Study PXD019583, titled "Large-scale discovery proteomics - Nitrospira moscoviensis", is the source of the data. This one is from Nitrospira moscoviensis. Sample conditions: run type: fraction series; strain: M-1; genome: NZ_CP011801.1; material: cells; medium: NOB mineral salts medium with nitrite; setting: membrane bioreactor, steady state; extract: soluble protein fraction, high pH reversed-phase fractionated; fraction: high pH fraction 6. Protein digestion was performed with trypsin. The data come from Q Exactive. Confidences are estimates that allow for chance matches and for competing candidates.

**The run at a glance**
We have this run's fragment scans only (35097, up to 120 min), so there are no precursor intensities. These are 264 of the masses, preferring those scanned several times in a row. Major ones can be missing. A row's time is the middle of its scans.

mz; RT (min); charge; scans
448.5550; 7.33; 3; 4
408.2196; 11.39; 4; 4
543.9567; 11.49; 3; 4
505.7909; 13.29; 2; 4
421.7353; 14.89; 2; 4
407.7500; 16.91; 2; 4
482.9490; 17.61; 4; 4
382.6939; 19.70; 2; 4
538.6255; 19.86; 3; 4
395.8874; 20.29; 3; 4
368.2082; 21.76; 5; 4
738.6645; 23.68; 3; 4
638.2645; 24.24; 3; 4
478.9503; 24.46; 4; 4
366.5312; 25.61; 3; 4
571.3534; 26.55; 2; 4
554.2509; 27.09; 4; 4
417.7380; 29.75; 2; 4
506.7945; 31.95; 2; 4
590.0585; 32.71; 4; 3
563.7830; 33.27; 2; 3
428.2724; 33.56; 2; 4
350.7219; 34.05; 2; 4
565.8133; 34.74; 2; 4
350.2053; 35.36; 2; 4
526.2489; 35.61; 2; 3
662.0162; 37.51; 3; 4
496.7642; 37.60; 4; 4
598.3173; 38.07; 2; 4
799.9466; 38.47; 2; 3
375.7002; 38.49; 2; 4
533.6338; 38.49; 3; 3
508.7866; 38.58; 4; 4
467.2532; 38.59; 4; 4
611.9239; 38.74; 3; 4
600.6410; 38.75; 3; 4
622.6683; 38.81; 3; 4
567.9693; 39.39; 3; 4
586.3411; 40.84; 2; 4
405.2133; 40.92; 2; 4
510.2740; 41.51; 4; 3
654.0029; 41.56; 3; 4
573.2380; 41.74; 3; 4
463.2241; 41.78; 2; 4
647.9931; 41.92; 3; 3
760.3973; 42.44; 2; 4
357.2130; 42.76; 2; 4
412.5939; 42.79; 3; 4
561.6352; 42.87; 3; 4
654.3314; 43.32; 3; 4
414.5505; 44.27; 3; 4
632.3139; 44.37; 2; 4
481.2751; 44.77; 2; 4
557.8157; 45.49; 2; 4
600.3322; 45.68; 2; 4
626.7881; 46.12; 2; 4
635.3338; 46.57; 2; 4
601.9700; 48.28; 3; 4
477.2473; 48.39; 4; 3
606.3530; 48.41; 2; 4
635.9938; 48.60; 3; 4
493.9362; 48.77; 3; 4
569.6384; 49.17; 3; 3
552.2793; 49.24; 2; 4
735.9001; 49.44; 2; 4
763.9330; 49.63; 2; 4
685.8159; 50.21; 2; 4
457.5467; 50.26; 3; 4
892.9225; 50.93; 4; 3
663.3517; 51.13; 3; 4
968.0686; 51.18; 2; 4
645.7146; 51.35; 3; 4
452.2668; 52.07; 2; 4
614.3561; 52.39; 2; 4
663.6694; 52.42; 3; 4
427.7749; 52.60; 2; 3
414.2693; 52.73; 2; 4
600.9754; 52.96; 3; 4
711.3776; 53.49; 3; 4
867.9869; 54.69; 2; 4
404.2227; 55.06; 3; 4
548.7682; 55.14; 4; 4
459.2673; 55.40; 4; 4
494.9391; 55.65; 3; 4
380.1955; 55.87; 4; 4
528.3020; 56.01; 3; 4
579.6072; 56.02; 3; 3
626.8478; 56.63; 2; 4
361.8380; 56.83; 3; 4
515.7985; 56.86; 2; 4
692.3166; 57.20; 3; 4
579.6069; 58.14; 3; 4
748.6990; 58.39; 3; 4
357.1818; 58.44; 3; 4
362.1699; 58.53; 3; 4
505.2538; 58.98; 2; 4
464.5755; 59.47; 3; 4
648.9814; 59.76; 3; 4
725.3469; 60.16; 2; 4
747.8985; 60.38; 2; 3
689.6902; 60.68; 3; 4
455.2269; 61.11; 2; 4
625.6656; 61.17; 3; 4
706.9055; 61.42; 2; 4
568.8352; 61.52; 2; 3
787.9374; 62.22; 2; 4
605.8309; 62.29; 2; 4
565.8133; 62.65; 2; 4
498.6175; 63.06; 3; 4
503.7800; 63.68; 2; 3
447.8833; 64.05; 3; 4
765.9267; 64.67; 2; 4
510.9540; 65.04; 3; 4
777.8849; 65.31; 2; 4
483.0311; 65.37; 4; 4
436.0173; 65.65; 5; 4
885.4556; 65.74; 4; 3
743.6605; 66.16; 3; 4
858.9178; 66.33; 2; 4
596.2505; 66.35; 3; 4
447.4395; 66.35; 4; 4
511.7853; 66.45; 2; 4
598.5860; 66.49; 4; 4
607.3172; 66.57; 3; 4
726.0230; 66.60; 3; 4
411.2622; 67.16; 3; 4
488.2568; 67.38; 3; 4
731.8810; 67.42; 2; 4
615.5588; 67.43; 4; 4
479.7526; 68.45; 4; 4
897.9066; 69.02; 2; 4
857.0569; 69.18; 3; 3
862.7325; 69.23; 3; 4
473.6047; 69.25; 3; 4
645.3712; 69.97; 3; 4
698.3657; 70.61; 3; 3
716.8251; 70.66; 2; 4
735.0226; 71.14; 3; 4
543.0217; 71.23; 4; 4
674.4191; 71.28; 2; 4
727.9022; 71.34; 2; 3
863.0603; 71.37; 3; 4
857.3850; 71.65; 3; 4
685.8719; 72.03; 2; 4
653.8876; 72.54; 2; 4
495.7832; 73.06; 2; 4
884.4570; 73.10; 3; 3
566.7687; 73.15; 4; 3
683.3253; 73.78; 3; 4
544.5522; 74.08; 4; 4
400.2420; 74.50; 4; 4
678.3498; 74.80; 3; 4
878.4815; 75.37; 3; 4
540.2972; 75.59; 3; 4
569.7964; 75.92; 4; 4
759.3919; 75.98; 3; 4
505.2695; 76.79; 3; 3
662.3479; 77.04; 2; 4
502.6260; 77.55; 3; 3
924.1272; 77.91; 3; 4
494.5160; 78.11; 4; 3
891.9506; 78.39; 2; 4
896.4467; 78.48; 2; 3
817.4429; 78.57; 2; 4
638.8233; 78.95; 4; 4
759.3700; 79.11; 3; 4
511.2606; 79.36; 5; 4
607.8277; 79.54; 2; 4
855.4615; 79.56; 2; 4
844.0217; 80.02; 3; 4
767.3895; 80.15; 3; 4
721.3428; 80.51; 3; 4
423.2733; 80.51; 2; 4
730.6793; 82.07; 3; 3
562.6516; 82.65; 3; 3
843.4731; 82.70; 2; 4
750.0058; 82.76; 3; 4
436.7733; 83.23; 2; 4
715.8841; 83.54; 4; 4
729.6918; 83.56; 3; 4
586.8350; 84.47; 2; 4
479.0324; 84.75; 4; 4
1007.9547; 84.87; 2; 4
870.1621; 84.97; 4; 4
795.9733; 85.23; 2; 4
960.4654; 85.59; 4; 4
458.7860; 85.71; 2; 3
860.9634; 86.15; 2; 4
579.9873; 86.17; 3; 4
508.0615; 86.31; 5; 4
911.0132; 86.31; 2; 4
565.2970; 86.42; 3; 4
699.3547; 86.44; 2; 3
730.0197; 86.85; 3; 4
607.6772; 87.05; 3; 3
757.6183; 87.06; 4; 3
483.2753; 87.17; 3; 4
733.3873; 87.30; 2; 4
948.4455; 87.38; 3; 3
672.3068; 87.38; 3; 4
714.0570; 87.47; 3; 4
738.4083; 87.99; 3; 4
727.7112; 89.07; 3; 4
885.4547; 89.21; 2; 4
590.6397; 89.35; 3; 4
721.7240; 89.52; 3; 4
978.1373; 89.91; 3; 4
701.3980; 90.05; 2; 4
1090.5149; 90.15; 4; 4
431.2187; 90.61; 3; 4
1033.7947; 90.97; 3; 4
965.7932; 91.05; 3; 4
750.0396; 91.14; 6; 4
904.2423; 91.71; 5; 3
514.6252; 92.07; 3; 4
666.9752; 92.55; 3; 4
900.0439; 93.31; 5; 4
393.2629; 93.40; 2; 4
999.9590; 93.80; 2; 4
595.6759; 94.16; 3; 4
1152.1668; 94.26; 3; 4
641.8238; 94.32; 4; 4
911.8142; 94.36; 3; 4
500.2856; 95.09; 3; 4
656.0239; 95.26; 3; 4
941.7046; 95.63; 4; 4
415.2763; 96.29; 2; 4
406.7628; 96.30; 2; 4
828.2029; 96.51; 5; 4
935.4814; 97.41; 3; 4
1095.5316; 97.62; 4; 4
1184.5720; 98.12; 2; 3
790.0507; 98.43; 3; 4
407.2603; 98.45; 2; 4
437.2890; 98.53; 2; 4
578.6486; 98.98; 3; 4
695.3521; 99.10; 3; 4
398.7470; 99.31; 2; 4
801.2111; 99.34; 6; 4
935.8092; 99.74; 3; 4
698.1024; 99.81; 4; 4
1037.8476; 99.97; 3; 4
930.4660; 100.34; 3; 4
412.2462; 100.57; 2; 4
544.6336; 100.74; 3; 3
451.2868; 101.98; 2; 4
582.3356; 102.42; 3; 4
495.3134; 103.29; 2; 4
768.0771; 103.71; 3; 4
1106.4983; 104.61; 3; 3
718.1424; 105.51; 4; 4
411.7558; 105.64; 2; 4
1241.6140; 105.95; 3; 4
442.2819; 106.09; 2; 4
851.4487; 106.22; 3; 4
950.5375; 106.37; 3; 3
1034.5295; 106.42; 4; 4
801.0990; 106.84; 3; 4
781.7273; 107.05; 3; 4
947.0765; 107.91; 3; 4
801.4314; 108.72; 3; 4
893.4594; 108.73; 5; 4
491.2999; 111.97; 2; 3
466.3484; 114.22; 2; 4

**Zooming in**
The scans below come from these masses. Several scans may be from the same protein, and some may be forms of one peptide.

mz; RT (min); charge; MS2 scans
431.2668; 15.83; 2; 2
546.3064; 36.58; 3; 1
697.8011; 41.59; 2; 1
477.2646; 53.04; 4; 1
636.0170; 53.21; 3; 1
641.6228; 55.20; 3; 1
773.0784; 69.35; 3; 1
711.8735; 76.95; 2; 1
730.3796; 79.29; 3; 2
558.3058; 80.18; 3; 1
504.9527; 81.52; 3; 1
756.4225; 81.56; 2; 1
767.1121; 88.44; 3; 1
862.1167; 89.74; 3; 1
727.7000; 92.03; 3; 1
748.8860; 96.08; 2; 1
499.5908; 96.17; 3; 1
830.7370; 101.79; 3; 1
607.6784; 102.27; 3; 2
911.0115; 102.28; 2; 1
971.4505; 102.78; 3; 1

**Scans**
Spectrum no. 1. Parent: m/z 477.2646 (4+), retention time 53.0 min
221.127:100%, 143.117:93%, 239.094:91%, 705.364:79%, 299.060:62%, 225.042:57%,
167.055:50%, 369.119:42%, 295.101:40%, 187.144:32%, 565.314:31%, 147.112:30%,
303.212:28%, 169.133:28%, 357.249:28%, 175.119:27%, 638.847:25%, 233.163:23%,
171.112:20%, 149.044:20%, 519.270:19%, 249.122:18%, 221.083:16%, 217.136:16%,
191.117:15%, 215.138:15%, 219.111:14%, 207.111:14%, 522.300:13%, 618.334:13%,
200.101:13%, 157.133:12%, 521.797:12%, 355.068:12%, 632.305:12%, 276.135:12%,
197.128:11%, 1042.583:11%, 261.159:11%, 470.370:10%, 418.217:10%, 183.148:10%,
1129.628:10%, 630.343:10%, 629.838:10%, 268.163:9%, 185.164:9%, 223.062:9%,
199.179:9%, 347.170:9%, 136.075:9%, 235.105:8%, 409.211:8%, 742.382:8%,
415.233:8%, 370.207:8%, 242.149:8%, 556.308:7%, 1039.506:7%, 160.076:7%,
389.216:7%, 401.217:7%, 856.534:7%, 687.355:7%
What it could be:
  GIAGAFLFSGEDQKKPIK	99%
Ions assigned: 143.117 [a2]; 565.314 [y10^2]; 147.112 [y1]; 357.249 [y3]; 638.847 [y11^2]; 171.112 [b2]; 522.300 [y9^2+i]; 200.101 [int AGA]; 521.797 [y9^2]; 276.135 [int GAF]; 1042.583 [y9]; 1129.628 [y10]; 630.343 [y11-18^2+i]; 629.838 [y11-18^2]; 347.170 [int AGAF]; 370.207 [b5]; 242.149 [b3]; 556.308 [y10-18^2]; 389.216 [int GAFL]; 856.534 [y7]

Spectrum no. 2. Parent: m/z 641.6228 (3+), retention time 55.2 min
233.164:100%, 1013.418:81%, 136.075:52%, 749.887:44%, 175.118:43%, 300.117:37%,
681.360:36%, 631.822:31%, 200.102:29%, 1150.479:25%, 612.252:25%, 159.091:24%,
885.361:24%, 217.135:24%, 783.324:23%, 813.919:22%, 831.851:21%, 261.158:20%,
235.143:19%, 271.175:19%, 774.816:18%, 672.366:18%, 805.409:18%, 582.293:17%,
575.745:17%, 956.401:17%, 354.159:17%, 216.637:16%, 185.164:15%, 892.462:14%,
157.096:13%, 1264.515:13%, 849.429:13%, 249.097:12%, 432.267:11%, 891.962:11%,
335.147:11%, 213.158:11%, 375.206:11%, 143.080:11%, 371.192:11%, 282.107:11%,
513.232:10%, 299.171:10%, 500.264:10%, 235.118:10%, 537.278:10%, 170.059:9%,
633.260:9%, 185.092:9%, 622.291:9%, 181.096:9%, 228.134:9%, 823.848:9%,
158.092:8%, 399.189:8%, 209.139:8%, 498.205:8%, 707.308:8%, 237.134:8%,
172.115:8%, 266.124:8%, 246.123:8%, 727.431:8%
What it could be:
  FLPSDVNHGASWNYC[+57.0215]R	99%
Ions assigned: 233.164 [a2]; 1013.418 [y8]; 136.075 [Y immonium]; 175.118 [y1]; 300.117 [int PSD]; 1150.479 [y9]; 612.252 [y4]; 159.091 [W immonium]; 885.361 [y6]; 783.324 [y13^2]; 831.851 [y14^2]; 261.158 [b2]; 774.816 [y13-17^2]; 575.745 [y9^2]; 956.401 [y7]; 157.096 [int PS-28]; 1264.515 [y10]; 335.147 [y2]; 282.107 [int PSD-18]; 185.092 [int PS]; 158.092 [y1-17]; 498.205 [y3]; 266.124 [int HGA]

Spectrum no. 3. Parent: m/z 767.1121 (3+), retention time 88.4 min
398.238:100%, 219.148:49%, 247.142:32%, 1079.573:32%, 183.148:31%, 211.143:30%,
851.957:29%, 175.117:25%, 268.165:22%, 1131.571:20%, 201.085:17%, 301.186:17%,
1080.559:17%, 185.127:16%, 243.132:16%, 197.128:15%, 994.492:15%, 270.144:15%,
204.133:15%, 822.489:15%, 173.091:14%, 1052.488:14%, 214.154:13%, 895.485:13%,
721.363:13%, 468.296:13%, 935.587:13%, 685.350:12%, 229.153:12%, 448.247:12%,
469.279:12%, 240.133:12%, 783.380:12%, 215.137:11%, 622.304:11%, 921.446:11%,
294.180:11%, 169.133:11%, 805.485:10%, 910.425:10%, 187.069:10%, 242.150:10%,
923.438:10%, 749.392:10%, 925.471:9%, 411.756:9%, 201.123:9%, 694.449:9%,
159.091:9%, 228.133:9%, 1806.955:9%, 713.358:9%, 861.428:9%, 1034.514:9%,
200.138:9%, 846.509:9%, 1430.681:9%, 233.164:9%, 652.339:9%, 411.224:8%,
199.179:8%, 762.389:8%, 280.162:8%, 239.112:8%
What it could be:
  QLKPLIELLATPSPLSEAPPGK	90%
Ions assigned: 398.238 [y4]; 1079.573 [y11]; 851.957 [y17-17^2]; 301.186 [y3]; 270.144 [int ATP]; 204.133 [y2]; 214.154 [a2]; 895.485 [y9]; 468.296 [b8^2]; 935.587 [b8]; 685.350 [y7]; 448.247 [y9^2]; 469.279 [y5]; 805.485 [b7-17]; 242.150 [b2]; 411.756 [b7^2]

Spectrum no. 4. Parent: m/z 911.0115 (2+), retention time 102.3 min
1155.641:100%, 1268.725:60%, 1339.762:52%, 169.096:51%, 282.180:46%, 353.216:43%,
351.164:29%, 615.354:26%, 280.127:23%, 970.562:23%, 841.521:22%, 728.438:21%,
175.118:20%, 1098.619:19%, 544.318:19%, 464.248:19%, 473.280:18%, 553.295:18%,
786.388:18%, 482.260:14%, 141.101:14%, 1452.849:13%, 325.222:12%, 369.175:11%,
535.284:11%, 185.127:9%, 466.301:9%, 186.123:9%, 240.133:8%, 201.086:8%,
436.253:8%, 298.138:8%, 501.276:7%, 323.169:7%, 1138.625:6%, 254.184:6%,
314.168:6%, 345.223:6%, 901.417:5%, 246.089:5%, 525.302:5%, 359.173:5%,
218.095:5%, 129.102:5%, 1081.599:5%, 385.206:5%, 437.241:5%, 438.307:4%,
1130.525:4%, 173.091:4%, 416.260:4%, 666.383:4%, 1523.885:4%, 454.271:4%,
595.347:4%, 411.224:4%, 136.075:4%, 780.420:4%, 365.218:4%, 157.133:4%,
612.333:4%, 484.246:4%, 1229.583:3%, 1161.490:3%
What it could be:
  EAPALALGQELLAAGAAVR	99%
Ions assigned: 1155.641 [y12]; 1268.725 [y13]; 1339.762 [y14]; 169.096 [int AP]; 282.180 [int PAL]; 353.216 [int APAL]; 351.164 [b4-18]; 615.354 [y7]; 280.127 [b3-18]; 970.562 [y10]; 841.521 [y9]; 728.438 [y8]; 175.118 [y1]; 1098.619 [y11]; 544.318 [y6]; 464.248 [b5-18]; 473.280 [y5]; 553.295 [b6]; 482.260 [b5]; 141.101 [int AP-28]; 1452.849 [y15]; 369.175 [b4]; 535.284 [b6-18]; 185.127 [int AL]; 466.301 [int PALAL]; 240.133 [int APA]; 201.086 [b2]; 298.138 [b3]; 1138.625 [y12-17]; 345.223 [y3]; 525.302 [a6]; 1081.599 [y11-17]; 173.091 [a2]; 416.260 [y4]; 666.383 [b7]; 1523.885 [y16]; 157.133 [int AL-28]

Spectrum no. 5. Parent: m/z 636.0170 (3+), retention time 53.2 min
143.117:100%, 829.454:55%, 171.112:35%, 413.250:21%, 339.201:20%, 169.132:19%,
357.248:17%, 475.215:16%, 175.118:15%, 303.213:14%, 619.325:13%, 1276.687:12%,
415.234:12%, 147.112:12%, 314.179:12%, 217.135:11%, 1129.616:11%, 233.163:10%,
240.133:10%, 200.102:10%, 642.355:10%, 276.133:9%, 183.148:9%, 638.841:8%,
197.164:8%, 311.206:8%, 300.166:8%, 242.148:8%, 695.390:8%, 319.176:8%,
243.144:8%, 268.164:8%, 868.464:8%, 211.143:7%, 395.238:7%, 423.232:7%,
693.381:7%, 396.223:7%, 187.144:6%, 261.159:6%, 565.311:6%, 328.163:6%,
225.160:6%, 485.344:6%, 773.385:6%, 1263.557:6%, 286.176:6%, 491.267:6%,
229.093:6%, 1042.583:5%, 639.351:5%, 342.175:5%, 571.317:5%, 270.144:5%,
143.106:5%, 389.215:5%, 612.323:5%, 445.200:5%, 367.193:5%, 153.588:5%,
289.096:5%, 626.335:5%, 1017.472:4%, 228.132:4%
Same neutral mass as scan 1, in a different charge state and at about the same time. Recurring here: scan 1's b2, b3, y1, y3, y9, y10, y10^2 and y11^2.
What it could be:
  GIAGAFLFSGEDQKKPIK	99%
Ions assigned: 143.117 [a2]; 171.112 [b2]; 357.248 [y3]; 1276.687 [y11]; 147.112 [y1]; 1129.616 [y10]; 200.102 [int AGA]; 276.133 [int GAF]; 638.841 [y11^2]; 242.148 [b3]; 695.390 [y12^2]; 868.464 [y16^2]; 565.311 [y10^2]; 485.344 [y4]; 1042.583 [y9]; 389.215 [int GAFL]

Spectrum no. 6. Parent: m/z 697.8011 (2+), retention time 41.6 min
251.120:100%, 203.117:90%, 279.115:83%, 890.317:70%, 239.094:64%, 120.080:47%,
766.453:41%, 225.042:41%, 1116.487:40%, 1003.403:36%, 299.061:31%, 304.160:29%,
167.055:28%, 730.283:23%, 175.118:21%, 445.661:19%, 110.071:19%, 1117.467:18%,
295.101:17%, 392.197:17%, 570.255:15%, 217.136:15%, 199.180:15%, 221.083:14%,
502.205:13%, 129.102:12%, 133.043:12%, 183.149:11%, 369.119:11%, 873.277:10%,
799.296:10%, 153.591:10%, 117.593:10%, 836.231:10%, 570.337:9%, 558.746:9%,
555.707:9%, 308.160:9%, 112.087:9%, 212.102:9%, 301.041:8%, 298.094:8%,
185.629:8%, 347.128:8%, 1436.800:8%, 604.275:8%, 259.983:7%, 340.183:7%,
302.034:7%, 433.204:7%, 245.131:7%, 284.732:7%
What it could be:
  FMLLC[+57.0215]C[+57.0215]HEER	99%
Ions assigned: 251.120 [a2]; 279.115 [b2]; 890.317 [y6]; 120.080 [F immonium]; 1116.487 [y8]; 1003.403 [y7]; 304.160 [y2]; 730.283 [y5]; 175.118 [y1]; 445.661 [y6^2]; 110.071 [H immonium]; 392.197 [b3]; 570.255 [y4]; 217.136 [int ML-28]; 502.205 [y7^2]; 133.043 [C(cam) immonium]; 558.746 [y8^2]; 112.087 [R-17 immonium]; 298.094 [int C[+57.0215]H]; 433.204 [y3]; 245.131 [int ML]

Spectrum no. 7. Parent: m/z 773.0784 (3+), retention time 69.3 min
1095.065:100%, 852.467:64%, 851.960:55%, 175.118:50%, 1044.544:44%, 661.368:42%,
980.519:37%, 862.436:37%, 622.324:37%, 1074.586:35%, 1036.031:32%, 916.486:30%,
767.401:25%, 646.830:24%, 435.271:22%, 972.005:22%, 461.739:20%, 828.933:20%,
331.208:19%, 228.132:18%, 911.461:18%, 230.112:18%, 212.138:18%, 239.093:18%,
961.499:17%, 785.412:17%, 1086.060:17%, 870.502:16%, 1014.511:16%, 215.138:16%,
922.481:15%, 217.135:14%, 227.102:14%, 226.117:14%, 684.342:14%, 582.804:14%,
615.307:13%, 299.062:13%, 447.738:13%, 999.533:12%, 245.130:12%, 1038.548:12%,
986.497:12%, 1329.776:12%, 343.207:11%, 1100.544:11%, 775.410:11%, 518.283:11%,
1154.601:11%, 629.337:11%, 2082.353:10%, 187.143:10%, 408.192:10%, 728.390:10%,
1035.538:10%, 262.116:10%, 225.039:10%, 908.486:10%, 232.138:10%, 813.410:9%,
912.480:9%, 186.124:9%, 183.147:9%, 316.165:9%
What it could be:
  KTQQEPIRFDIVSNPEFLR	99%
Ions assigned: 1095.065 [y18^2]; 852.467 [y14^2+i]; 851.960 [y14^2]; 175.118 [y1]; 1044.544 [y17^2]; 661.368 [y5]; 980.519 [y16^2]; 862.436 [y7]; 622.324 [b10^2]; 1074.586 [y9]; 1036.031 [y17-17^2]; 916.486 [y15^2]; 767.401 [p-17^3]; 435.271 [y3]; 972.005 [y16-17^2]; 828.933 [b14^2]; 230.112 [int TQ]; 212.138 [b2-18]; 961.499 [y8]; 1086.060 [y18-18^2]; 227.102 [int EP]; 615.307 [b5]; 775.410 [y6]; 629.337 [int PIRFD]; 728.390 [b12^2]; 1035.538 [y17-18^2]

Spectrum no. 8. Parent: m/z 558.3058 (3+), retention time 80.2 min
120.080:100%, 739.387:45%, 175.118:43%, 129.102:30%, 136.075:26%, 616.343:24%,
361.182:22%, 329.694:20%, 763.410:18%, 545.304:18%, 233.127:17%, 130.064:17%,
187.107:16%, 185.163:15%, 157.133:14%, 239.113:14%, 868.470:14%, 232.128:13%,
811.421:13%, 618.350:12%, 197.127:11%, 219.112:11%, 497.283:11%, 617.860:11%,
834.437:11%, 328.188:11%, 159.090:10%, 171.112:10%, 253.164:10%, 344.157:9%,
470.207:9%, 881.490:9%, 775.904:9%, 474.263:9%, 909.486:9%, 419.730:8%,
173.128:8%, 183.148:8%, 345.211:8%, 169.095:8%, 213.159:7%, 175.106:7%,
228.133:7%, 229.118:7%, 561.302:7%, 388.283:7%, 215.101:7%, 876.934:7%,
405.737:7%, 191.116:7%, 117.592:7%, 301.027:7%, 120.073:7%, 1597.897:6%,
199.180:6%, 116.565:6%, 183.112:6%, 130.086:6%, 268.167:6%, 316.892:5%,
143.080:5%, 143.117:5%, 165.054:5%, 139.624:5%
What it could be: no peptide assigned

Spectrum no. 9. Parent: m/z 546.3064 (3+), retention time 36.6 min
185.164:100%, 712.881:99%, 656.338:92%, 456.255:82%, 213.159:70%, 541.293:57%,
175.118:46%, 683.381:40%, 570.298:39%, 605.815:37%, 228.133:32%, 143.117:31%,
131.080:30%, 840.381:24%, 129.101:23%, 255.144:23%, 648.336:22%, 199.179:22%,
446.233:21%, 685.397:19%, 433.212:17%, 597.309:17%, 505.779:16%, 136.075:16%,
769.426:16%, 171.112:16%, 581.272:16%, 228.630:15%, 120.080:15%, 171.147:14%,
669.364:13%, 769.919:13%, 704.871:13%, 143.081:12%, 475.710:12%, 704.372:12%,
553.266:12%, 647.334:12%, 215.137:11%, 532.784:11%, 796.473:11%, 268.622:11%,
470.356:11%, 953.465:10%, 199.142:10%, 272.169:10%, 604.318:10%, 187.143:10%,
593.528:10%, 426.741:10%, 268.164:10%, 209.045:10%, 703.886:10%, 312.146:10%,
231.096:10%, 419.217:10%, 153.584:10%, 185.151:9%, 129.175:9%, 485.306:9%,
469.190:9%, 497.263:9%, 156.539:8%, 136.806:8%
What it could be:
  VLLTEASAHLRPSSR	99%
Ions assigned: 185.164 [a2]; 712.881 [y13^2]; 656.338 [y12^2]; 213.159 [b2]; 541.293 [y10^2]; 175.118 [y1]; 605.815 [y11^2]; 446.233 [y4]; 597.309 [y11-17^2]; 505.779 [y9^2]; 769.426 [y14^2]; 704.871 [y13-17^2+i]; 704.372 [y13-17^2]; 647.334 [y12-18^2]; 215.137 [int LT]; 532.784 [y10-17^2]; 187.143 [int LT-28]; 426.741 [y7^2]; 703.886 [y13-18^2]; 231.096 [int TE]; 497.263 [y9-17^2]
Looks chimeric with: EGKGDGPAGAILNPSPR (3+), giving 272.169 [y2]; 456.255 [y4]; 570.298 [y5]; 683.381 [y6]; 840.381 [b10]; 953.465 [b11]

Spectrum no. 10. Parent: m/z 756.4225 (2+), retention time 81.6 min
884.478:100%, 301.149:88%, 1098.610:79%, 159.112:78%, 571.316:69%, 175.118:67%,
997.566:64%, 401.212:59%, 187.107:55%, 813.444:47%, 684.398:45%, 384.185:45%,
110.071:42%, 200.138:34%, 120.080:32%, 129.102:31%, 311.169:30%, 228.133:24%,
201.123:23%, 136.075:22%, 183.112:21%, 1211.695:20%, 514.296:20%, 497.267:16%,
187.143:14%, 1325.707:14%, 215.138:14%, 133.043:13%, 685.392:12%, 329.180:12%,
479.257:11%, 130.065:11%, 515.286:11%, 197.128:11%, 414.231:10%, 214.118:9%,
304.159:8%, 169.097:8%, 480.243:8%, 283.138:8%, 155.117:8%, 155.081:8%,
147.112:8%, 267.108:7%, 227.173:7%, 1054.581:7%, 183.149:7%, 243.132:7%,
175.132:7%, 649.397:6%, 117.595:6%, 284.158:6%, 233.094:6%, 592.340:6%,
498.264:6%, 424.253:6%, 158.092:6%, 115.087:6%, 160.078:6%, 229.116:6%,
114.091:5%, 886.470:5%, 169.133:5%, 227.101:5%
What it could be:
  SVNLTLAELGLPER	99%
Ions assigned: 884.478 [y8]; 301.149 [b3]; 1098.610 [y10]; 159.112 [a2]; 571.316 [y5]; 175.118 [y1]; 997.566 [y9]; 401.212 [y3]; 187.107 [b2]; 813.444 [y7]; 684.398 [y6]; 384.185 [y3-17]; 200.138 [int NL-28]; 311.169 [int NLT-18]; 228.133 [int NL]; 1211.695 [y11]; 514.296 [y4]; 497.267 [b5-18]; 187.143 [int LT-28]; 215.138 [int LT]; 329.180 [int NLT]; 197.128 [int LT-18]; 414.231 [b4]; 214.118 [int VN]; 304.159 [y2]; 169.097 [b2-18]; 283.138 [b3-18]; 243.132 [int EL]; 158.092 [y1-17]; 227.101 [int PE]

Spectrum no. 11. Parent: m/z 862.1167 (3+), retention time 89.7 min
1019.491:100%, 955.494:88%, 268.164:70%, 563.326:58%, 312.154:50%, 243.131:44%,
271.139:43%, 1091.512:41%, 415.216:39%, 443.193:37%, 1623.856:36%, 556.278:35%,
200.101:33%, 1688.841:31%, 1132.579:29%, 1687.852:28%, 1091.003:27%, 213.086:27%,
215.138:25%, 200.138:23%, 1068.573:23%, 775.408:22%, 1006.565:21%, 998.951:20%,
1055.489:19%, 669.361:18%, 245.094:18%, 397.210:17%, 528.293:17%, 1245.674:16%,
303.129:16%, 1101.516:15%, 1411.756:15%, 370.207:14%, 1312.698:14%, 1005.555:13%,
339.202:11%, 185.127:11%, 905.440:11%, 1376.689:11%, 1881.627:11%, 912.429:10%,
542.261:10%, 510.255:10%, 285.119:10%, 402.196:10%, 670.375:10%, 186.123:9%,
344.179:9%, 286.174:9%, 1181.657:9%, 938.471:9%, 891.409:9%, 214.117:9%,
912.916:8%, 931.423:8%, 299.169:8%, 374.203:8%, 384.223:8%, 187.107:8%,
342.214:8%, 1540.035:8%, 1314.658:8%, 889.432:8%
What it could be:
  ATLEIAAQVPDVMIIPM[+15.9949]PDYRPK	98%
Ions assigned: 1019.491 [y8]; 955.494 [y8-64]; 268.164 [b3-18]; 563.326 [y4]; 312.154 [int VPD]; 271.139 [int AAQ]; 415.216 [b4]; 443.193 [int PDVM]; 1623.856 [y14-64]; 556.278 [int PDVMI]; 1688.841 [y14+i]; 1132.579 [y9]; 1687.852 [y14]; 1068.573 [y9-64]; 775.408 [y6]; 669.361 [int PDVMII]; 397.210 [b4-18]; 528.293 [b5]; 1245.674 [y10]; 370.207 [int AAQV]; 1312.698 [y11-64]; 1376.689 [y11]; 510.255 [y8^2]; 670.375 [b7]; 344.179 [int TLE]; 286.174 [b3]; 1181.657 [y10-64]; 299.169 [int AQV]; 384.223 [int IAAQ]

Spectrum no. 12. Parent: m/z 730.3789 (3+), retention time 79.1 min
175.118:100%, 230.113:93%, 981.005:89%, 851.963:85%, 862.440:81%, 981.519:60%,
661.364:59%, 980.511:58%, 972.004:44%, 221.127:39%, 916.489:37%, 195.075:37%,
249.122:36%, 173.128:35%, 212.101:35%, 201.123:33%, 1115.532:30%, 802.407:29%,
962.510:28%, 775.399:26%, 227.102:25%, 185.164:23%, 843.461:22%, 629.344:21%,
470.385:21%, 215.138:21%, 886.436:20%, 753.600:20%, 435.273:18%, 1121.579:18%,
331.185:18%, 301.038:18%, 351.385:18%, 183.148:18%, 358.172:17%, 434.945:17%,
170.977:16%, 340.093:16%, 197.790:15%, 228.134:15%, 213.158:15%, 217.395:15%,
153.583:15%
Relative to scan 7, the neutral mass is about 128.10 Da lighter. Shared peaks include scan 7's y1, y3, y5, y6, y7, y14^2, y15^2 and y16^2.
What it could be:
  TQQEPIRFDIVSNPEFLR	99%
Ions assigned: 175.118 [y1]; 230.113 [b2]; 981.005 [y16^2+i]; 851.963 [y14^2]; 862.440 [y7]; 661.364 [y5]; 980.511 [y16^2]; 972.004 [y16-17^2]; 916.489 [y15^2]; 212.101 [b2-18]; 1115.532 [b9]; 775.399 [y6]; 227.102 [int EP]; 185.164 [int IV-28]; 843.461 [y14-17^2]; 435.273 [y3]; 331.185 [y5^2]; 358.172 [b3]; 213.158 [int IV]

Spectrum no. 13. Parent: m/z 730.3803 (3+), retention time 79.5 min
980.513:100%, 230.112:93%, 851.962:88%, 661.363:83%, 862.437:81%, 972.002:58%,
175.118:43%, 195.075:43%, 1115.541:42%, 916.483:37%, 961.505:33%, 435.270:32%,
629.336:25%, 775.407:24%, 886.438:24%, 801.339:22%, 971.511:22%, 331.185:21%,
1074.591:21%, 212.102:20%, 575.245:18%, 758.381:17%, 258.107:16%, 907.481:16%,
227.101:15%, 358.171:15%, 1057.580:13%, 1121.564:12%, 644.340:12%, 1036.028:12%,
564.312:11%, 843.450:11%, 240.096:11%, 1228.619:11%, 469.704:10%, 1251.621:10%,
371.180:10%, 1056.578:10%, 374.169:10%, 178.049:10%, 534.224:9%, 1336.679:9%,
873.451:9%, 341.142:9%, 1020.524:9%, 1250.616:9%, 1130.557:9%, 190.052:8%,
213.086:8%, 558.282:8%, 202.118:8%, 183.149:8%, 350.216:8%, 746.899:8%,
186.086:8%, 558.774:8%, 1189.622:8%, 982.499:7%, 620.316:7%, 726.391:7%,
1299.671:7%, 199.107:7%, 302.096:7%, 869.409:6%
The same precursor as scan 12 and at about the same time. Shared peaks include scan 12's y3, y5, y5^2, y6, y7, y14^2, y15^2 and y16^2.
What it could be:
  TQQEPIRFDIVSNPEFLR	99%
Ions assigned: 980.513 [y16^2]; 230.112 [b2]; 851.962 [y14^2]; 661.363 [y5]; 862.437 [y7]; 972.002 [y16-17^2]; 175.118 [y1]; 1115.541 [b9]; 916.483 [y15^2]; 961.505 [y8]; 435.270 [y3]; 629.336 [int PIRFD]; 775.407 [y6]; 971.511 [y16-18^2]; 331.185 [y5^2]; 1074.591 [y9]; 212.102 [b2-18]; 758.381 [y6-17]; 258.107 [int QE]; 907.481 [y15-18^2]; 227.101 [int EP]; 358.171 [b3]; 1057.580 [y9-18+i]; 644.340 [y5-17]; 1036.028 [y17-17^2]; 564.312 [y4]; 843.450 [y14-17^2]; 240.096 [int QE-18]; 1228.619 [b10]; 1056.578 [y9-18]; 374.169 [int PEF]; 1336.679 [y11]; 341.142 [b3-17]; 213.086 [b2-17]; 202.118 [a2]; 746.899 [y12^2]; 1189.622 [y10]; 982.499 [b8-18]; 199.107 [int EP-28]

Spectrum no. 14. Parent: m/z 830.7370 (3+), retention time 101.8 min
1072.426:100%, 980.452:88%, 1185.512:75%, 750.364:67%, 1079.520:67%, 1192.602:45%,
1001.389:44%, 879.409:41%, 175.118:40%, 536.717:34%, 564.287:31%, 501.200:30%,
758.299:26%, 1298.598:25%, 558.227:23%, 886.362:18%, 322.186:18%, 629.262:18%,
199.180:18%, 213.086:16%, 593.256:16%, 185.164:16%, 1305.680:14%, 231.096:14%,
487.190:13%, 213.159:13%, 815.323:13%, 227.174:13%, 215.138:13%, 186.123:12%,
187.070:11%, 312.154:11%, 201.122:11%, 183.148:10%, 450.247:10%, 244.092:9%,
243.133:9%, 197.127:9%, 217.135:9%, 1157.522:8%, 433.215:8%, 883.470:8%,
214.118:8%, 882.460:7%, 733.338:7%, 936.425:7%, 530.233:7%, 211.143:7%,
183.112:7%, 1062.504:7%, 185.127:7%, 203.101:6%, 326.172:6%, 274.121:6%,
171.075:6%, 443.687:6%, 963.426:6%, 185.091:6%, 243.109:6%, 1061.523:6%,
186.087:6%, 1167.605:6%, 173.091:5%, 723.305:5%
What it could be:
  DAYHAAEGADALIIVTEWNQFR	99%
Ions assigned: 1072.426 [b11]; 980.452 [y7]; 1185.512 [b12]; 750.364 [y5]; 1079.520 [y8]; 1192.602 [y9]; 1001.389 [b10]; 879.409 [y6]; 175.118 [y1]; 536.717 [b11^2]; 564.287 [y4]; 501.200 [b10^2]; 758.299 [b7]; 1298.598 [b13]; 558.227 [b5]; 886.362 [b9]; 322.186 [y2]; 629.262 [b6]; 199.180 [int LI-28]; 213.086 [int TE-18]; 593.256 [b12^2]; 185.164 [int IV-28]; 1305.680 [y10]; 231.096 [int TE]; 487.190 [b4]; 213.159 [int IV]; 815.323 [b8]; 227.174 [int LI]; 187.070 [b2]; 201.122 [int VT]; 450.247 [y3]; 244.092 [int GAD]; 1157.522 [a12]; 433.215 [y3-17]; 733.338 [y5-17]; 530.233 [a5]; 183.112 [int VT-18]; 1062.504 [y8-17]; 185.127 [int AL]; 203.101 [int TE-28]; 443.687 [b9^2]; 963.426 [y7-17]; 243.109 [int NQ]

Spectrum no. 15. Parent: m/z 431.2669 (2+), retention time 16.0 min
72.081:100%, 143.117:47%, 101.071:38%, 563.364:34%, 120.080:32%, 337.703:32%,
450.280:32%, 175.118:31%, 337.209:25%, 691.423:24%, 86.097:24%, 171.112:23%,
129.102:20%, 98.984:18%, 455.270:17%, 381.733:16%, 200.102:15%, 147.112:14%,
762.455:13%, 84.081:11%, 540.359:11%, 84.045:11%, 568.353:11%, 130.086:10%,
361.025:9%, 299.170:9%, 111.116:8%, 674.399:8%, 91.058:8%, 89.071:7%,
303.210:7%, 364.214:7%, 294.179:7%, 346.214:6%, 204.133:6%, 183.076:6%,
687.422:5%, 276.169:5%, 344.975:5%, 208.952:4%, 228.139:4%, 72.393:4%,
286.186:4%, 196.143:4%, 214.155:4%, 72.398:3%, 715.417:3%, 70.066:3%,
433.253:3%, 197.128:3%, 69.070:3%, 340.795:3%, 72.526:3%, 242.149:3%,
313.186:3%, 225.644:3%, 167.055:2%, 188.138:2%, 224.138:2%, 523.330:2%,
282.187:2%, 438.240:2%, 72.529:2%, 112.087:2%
What it could be:
  VAQIFKR	99%
Ions assigned: 72.081 [V immonium]; 143.117 [a2]; 101.071 [Q immonium]; 563.364 [y4]; 120.080 [F immonium]; 337.703 [y5-17^2]; 450.280 [y3]; 175.118 [y1]; 691.423 [y5]; 86.097 [L/I immonium]; 171.112 [b2]; 381.733 [y6^2]; 200.102 [int AQ]; 762.455 [y6]; 84.081 [K-17 immonium]; 84.045 [Q-17 immonium]; 299.170 [b3]; 674.399 [y5-17]; 303.210 [y2]; 346.214 [y5^2]; 687.422 [b6]; 276.169 [int FK]; 286.186 [y2-17]; 214.155 [int QI-28]; 433.253 [y3-17]; 242.149 [int QI]; 313.186 [int AQI]; 282.187 [y4^2]; 112.087 [R-17 immonium]

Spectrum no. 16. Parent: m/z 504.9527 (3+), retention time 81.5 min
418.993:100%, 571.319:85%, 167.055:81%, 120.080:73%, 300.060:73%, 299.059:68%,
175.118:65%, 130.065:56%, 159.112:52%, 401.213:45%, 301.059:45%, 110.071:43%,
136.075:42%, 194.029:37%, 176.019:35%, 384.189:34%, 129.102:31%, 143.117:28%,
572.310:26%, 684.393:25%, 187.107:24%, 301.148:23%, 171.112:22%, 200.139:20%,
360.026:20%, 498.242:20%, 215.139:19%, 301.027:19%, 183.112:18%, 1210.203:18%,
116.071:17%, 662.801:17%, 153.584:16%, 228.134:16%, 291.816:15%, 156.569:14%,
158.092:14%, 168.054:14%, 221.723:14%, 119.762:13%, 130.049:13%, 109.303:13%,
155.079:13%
What it could be:
  SVNLTLAELGLPER via the M+1 peak	90%
Ions assigned: 571.319 [y5]; 175.118 [y1]; 159.112 [a2]; 401.213 [y3]; 384.189 [y3-17]; 684.393 [y6]; 187.107 [b2]; 301.148 [b3]; 158.092 [y1-17]

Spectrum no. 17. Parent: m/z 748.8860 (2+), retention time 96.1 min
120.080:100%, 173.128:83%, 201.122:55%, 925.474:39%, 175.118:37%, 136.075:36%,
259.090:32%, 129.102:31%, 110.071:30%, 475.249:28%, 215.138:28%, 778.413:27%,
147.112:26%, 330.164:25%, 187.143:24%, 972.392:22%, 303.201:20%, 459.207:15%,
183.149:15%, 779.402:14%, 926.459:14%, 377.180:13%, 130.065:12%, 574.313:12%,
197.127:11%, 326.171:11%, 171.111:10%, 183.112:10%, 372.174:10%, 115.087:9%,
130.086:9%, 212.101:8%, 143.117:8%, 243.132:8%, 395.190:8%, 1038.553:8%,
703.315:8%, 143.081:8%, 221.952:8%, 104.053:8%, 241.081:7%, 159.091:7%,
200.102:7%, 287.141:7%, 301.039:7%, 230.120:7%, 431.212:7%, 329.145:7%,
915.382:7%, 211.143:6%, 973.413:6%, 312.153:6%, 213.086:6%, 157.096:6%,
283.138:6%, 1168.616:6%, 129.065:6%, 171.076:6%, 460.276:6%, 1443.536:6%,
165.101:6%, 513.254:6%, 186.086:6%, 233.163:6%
What it could be:
  SLEEIFGFVGDGVK	90%
Ions assigned: 120.080 [F immonium]; 173.128 [a2]; 201.122 [b2]; 925.474 [y9]; 259.090 [int EE]; 129.102 [y1-18]; 475.249 [y5]; 215.138 [int LE-28]; 147.112 [y1]; 330.164 [b3]; 303.201 [y3]; 459.207 [b4]; 574.313 [y6]; 183.112 [b2-18]; 372.174 [int LEE]; 130.086 [y1-17]; 243.132 [int LE]; 1038.553 [y10]; 241.081 [int EE-18]; 431.212 [a4]; 329.145 [int VGDG]; 312.153 [b3-18]; 157.096 [int VG]

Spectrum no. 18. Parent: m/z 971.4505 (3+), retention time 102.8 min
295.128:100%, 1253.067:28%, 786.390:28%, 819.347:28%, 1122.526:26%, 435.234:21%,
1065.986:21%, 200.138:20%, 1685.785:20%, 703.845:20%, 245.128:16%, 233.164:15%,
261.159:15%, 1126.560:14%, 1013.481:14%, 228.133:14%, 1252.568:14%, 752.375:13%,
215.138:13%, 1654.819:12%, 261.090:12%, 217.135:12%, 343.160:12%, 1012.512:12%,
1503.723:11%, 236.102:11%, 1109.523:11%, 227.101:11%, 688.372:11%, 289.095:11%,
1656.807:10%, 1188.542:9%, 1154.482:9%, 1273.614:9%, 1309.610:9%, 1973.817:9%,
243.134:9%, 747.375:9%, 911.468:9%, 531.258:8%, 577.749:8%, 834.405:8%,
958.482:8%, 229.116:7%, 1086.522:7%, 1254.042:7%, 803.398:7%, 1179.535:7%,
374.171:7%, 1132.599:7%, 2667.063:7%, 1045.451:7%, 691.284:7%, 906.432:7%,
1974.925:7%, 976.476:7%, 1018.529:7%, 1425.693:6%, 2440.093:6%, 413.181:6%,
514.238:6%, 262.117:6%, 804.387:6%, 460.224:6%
What it could be:
  AKMEAC[+57.0215]QPEWFIERPEQLMEIFE via the M+1 peak	90%
Ions assigned: 295.128 [y2]; 1253.067 [b20^2+i]; 819.347 [b7]; 1122.526 [b18^2]; 1065.986 [b17^2]; 200.138 [b2]; 1252.568 [b20^2]; 1273.614 [y10-18]; 531.258 [b5]; 1179.535 [b19-17^2]; 374.171 [int LME]; 1045.451 [b9]; 691.284 [b6]; 413.181 [int PEW]; 514.238 [b5-17]; 460.224 [b4]

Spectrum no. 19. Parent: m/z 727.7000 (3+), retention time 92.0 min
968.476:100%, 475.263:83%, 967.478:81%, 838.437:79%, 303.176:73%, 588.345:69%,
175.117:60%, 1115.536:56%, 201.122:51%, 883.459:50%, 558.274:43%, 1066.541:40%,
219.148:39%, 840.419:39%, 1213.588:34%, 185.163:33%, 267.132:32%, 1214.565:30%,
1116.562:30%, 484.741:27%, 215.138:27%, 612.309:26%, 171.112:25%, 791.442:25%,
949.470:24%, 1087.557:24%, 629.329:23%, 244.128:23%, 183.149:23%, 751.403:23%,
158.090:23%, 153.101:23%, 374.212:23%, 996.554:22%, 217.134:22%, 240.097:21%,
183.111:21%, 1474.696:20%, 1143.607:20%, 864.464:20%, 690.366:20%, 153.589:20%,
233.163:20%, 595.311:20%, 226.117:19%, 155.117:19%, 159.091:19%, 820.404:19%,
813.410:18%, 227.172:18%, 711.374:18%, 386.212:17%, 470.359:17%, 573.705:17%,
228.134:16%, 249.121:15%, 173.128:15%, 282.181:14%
What it could be:
  SAARPEVEQFVESYLTAAGR	99%
Ions assigned: 968.476 [b9]; 475.263 [y5]; 967.478 [y9]; 838.437 [y8]; 303.176 [y3]; 588.345 [y6]; 175.117 [y1]; 1115.536 [b10]; 558.274 [b10^2]; 1066.541 [y10]; 840.419 [b8]; 484.741 [b9^2]; 215.138 [int LT]; 612.309 [b6]; 949.470 [y9-18]; 244.128 [int TAA]; 751.403 [y7]; 158.090 [y1-17]; 374.212 [y4]; 226.117 [int TAA-18]; 711.374 [b7]; 386.212 [b4]

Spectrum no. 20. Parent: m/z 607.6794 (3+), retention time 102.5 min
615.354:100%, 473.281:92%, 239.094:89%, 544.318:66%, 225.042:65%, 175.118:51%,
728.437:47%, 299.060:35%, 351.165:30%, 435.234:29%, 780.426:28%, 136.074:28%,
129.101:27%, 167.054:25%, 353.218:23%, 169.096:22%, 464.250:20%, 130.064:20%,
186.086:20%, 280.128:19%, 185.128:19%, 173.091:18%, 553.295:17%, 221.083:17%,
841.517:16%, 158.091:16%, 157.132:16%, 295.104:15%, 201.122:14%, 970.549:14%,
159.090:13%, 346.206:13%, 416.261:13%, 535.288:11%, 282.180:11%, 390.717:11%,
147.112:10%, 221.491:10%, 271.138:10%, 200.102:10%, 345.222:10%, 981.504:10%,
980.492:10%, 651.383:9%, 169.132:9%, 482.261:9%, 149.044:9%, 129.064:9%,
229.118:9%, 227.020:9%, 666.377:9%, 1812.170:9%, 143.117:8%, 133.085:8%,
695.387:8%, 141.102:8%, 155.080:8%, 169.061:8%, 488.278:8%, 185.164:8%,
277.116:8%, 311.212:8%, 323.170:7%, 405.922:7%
The same neutral mass as scan 4, in a different charge state and at about the same time. Recurring here: that scan's y3, y4, y5, y6, y7, y8, y9 and y10.
What it could be:
  EAPALALGQELLAAGAAVR	99%
Ions assigned: 615.354 [y7]; 473.281 [y5]; 544.318 [y6]; 175.118 [y1]; 728.437 [y8]; 351.165 [b4-18]; 353.218 [int APAL]; 169.096 [int AP]; 464.250 [b5-18]; 186.086 [int GQ]; 280.128 [b3-18]; 185.128 [int AL]; 173.091 [a2]; 553.295 [b6]; 841.517 [y9]; 158.091 [y1-17]; 157.132 [int AL-28]; 970.549 [y10]; 416.261 [y4]; 535.288 [b6-18]; 282.180 [int PAL]; 271.138 [int AAGA]; 200.102 [int AAG]; 345.222 [y3]; 981.504 [b10+i]; 980.492 [b10]; 482.261 [b5]; 129.064 [int AG]; 666.377 [b7]; 141.102 [int AP-28]

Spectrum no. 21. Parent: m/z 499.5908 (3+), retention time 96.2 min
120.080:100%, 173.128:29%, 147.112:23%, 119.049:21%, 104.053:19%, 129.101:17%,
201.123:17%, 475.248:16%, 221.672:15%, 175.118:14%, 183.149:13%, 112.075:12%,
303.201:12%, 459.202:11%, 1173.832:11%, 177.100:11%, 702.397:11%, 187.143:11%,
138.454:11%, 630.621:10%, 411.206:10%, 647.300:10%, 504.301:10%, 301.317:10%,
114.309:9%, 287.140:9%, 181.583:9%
Same neutral mass as scan 17, in a different charge state and at about the same time. The peaks in common include scan 17's b2, b4, y1, y3 and y5.
What it could be:
  SLEEIFGFVGDGVK	90%
Ions assigned: 120.080 [F immonium]; 173.128 [a2]; 147.112 [y1]; 129.101 [y1-18]; 201.123 [b2]; 475.248 [y5]; 303.201 [y3]; 459.202 [b4]

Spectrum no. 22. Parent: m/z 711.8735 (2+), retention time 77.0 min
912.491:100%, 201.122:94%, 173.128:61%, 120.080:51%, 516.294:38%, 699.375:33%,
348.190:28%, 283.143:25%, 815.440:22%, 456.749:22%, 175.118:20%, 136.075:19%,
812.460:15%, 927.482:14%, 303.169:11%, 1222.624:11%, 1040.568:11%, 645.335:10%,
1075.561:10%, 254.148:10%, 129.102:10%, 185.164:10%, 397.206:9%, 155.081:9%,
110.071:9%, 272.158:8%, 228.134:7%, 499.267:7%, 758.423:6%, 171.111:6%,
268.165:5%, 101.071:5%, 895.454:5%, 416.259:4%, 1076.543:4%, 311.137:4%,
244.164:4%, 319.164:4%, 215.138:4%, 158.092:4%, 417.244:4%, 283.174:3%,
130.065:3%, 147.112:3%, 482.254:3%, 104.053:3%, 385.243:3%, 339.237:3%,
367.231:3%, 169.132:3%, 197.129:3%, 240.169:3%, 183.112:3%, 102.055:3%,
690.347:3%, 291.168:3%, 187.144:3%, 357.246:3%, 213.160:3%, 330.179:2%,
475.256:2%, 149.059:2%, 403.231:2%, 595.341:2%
What it could be:
  TVFYPGIEPMLR	99%
Ions assigned: 912.491 [y8]; 201.122 [b2]; 173.128 [a2]; 120.080 [F immonium]; 516.294 [y4]; 348.190 [b3]; 283.143 [int FY-28]; 815.440 [y7]; 456.749 [y8^2]; 175.118 [y1]; 136.075 [Y immonium]; 1222.624 [y10]; 645.335 [y5]; 1075.561 [y9]; 397.206 [int PGIE]; 155.081 [int PG]; 499.267 [y4-17]; 758.423 [y6]; 171.111 [int GI]; 268.165 [int PGI]; 311.137 [int FY]; 158.092 [y1-17]; 104.053 [M immonium]; 183.112 [b2-18]; 102.055 [E immonium]; 330.179 [b3-18]

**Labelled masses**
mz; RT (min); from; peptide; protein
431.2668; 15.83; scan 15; VAQIFKR; forD
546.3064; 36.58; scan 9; VLLTEASAHLRPSSR; Putative ABC-type transport system, ATPase component (A0A0K2GHL6)
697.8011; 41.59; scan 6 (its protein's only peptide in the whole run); FMLLC[+57.0215]C[+57.0215]HEER; YCII-related domain-containing protein (A0A0K2G928) (rests on one peptide)
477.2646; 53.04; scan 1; GIAGAFLFSGEDQKKPIK; Putative ABC-type transport system, ATPase component (A0A0K2GHL6)
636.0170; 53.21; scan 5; GIAGAFLFSGEDQKKPIK; Putative ABC-type transport system, ATPase component (A0A0K2GHL6)
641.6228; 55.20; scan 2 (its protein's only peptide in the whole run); FLPSDVNHGASWNYC[+57.0215]R; Glycosyltransferase (A0A0K2GG13) (rests on one peptide)
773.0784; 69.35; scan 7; KTQQEPIRFDIVSNPEFLR; udg
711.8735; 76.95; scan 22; TVFYPGIEPMLR; phosphoglycolate phosphatase (A0A0K2GJ61)
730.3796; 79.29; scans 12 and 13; TQQEPIRFDIVSNPEFLR; udg
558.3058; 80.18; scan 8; unassigned; -
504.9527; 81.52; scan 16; SVNLTLAELGLPER via the M+1 peak; phosphoglycolate phosphatase (A0A0K2GJ61)
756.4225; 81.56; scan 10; SVNLTLAELGLPER; phosphoglycolate phosphatase (A0A0K2GJ61)
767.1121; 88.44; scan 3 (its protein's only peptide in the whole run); QLKPLIELLATPSPLSEAPPGK; Uncharacterized protein (A0A0K2G799) (rests on one peptide)
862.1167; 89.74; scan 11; ATLEIAAQVPDVMIIPM[+15.9949]PDYRPK; forD
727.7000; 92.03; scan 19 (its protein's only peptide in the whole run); SAARPEVEQFVESYLTAAGR; sphX (rests on one peptide)
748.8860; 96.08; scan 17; SLEEIFGFVGDGVK; phosphoglycolate phosphatase (A0A0K2GJ61)
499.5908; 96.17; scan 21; SLEEIFGFVGDGVK; phosphoglycolate phosphatase (A0A0K2GJ61)
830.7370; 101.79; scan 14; DAYHAAEGADALIIVTEWNQFR; udg
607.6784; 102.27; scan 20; EAPALALGQELLAAGAAVR; udg
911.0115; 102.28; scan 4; EAPALALGQELLAAGAAVR; udg
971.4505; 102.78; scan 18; AKMEAC[+57.0215]QPEWFIERPEQLMEIFE via the M+1 peak; phosphoglycolate phosphatase (A0A0K2GJ61)

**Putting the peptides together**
- Scans 1, 5 and 9: 2 peptides of Putative ABC-type transport system, ATPase component (NITMOv2_4056, A0A0K2GHL6). These scans cover residues 15-29 and 378-395 of its 613 residues.
- Scans 4, 7, 12, 13, 14 and 20: 4 peptides of UDP-glucose 6-dehydrogenase (udg, A0A0K2GIT0). These scans cover residues 136-154, 331-349 and 371-392 of its 438 residues.
- Scans 10, 16, 17, 18, 21 and 22: 4 peptides of phosphoglycolate phosphatase (NITMOv2_4604, A0A0K2GJ61). These scans cover residues 28-55, 89-100 and 194-216 of its 216 residues.
- Scans 11 and 15: 2 peptides of 2-oxoglutarate:ferredoxin oxidoreductase delta subunit (forD, A0A0K2G932). These scans cover residues 88-110 and 189-195 of its 256 residues.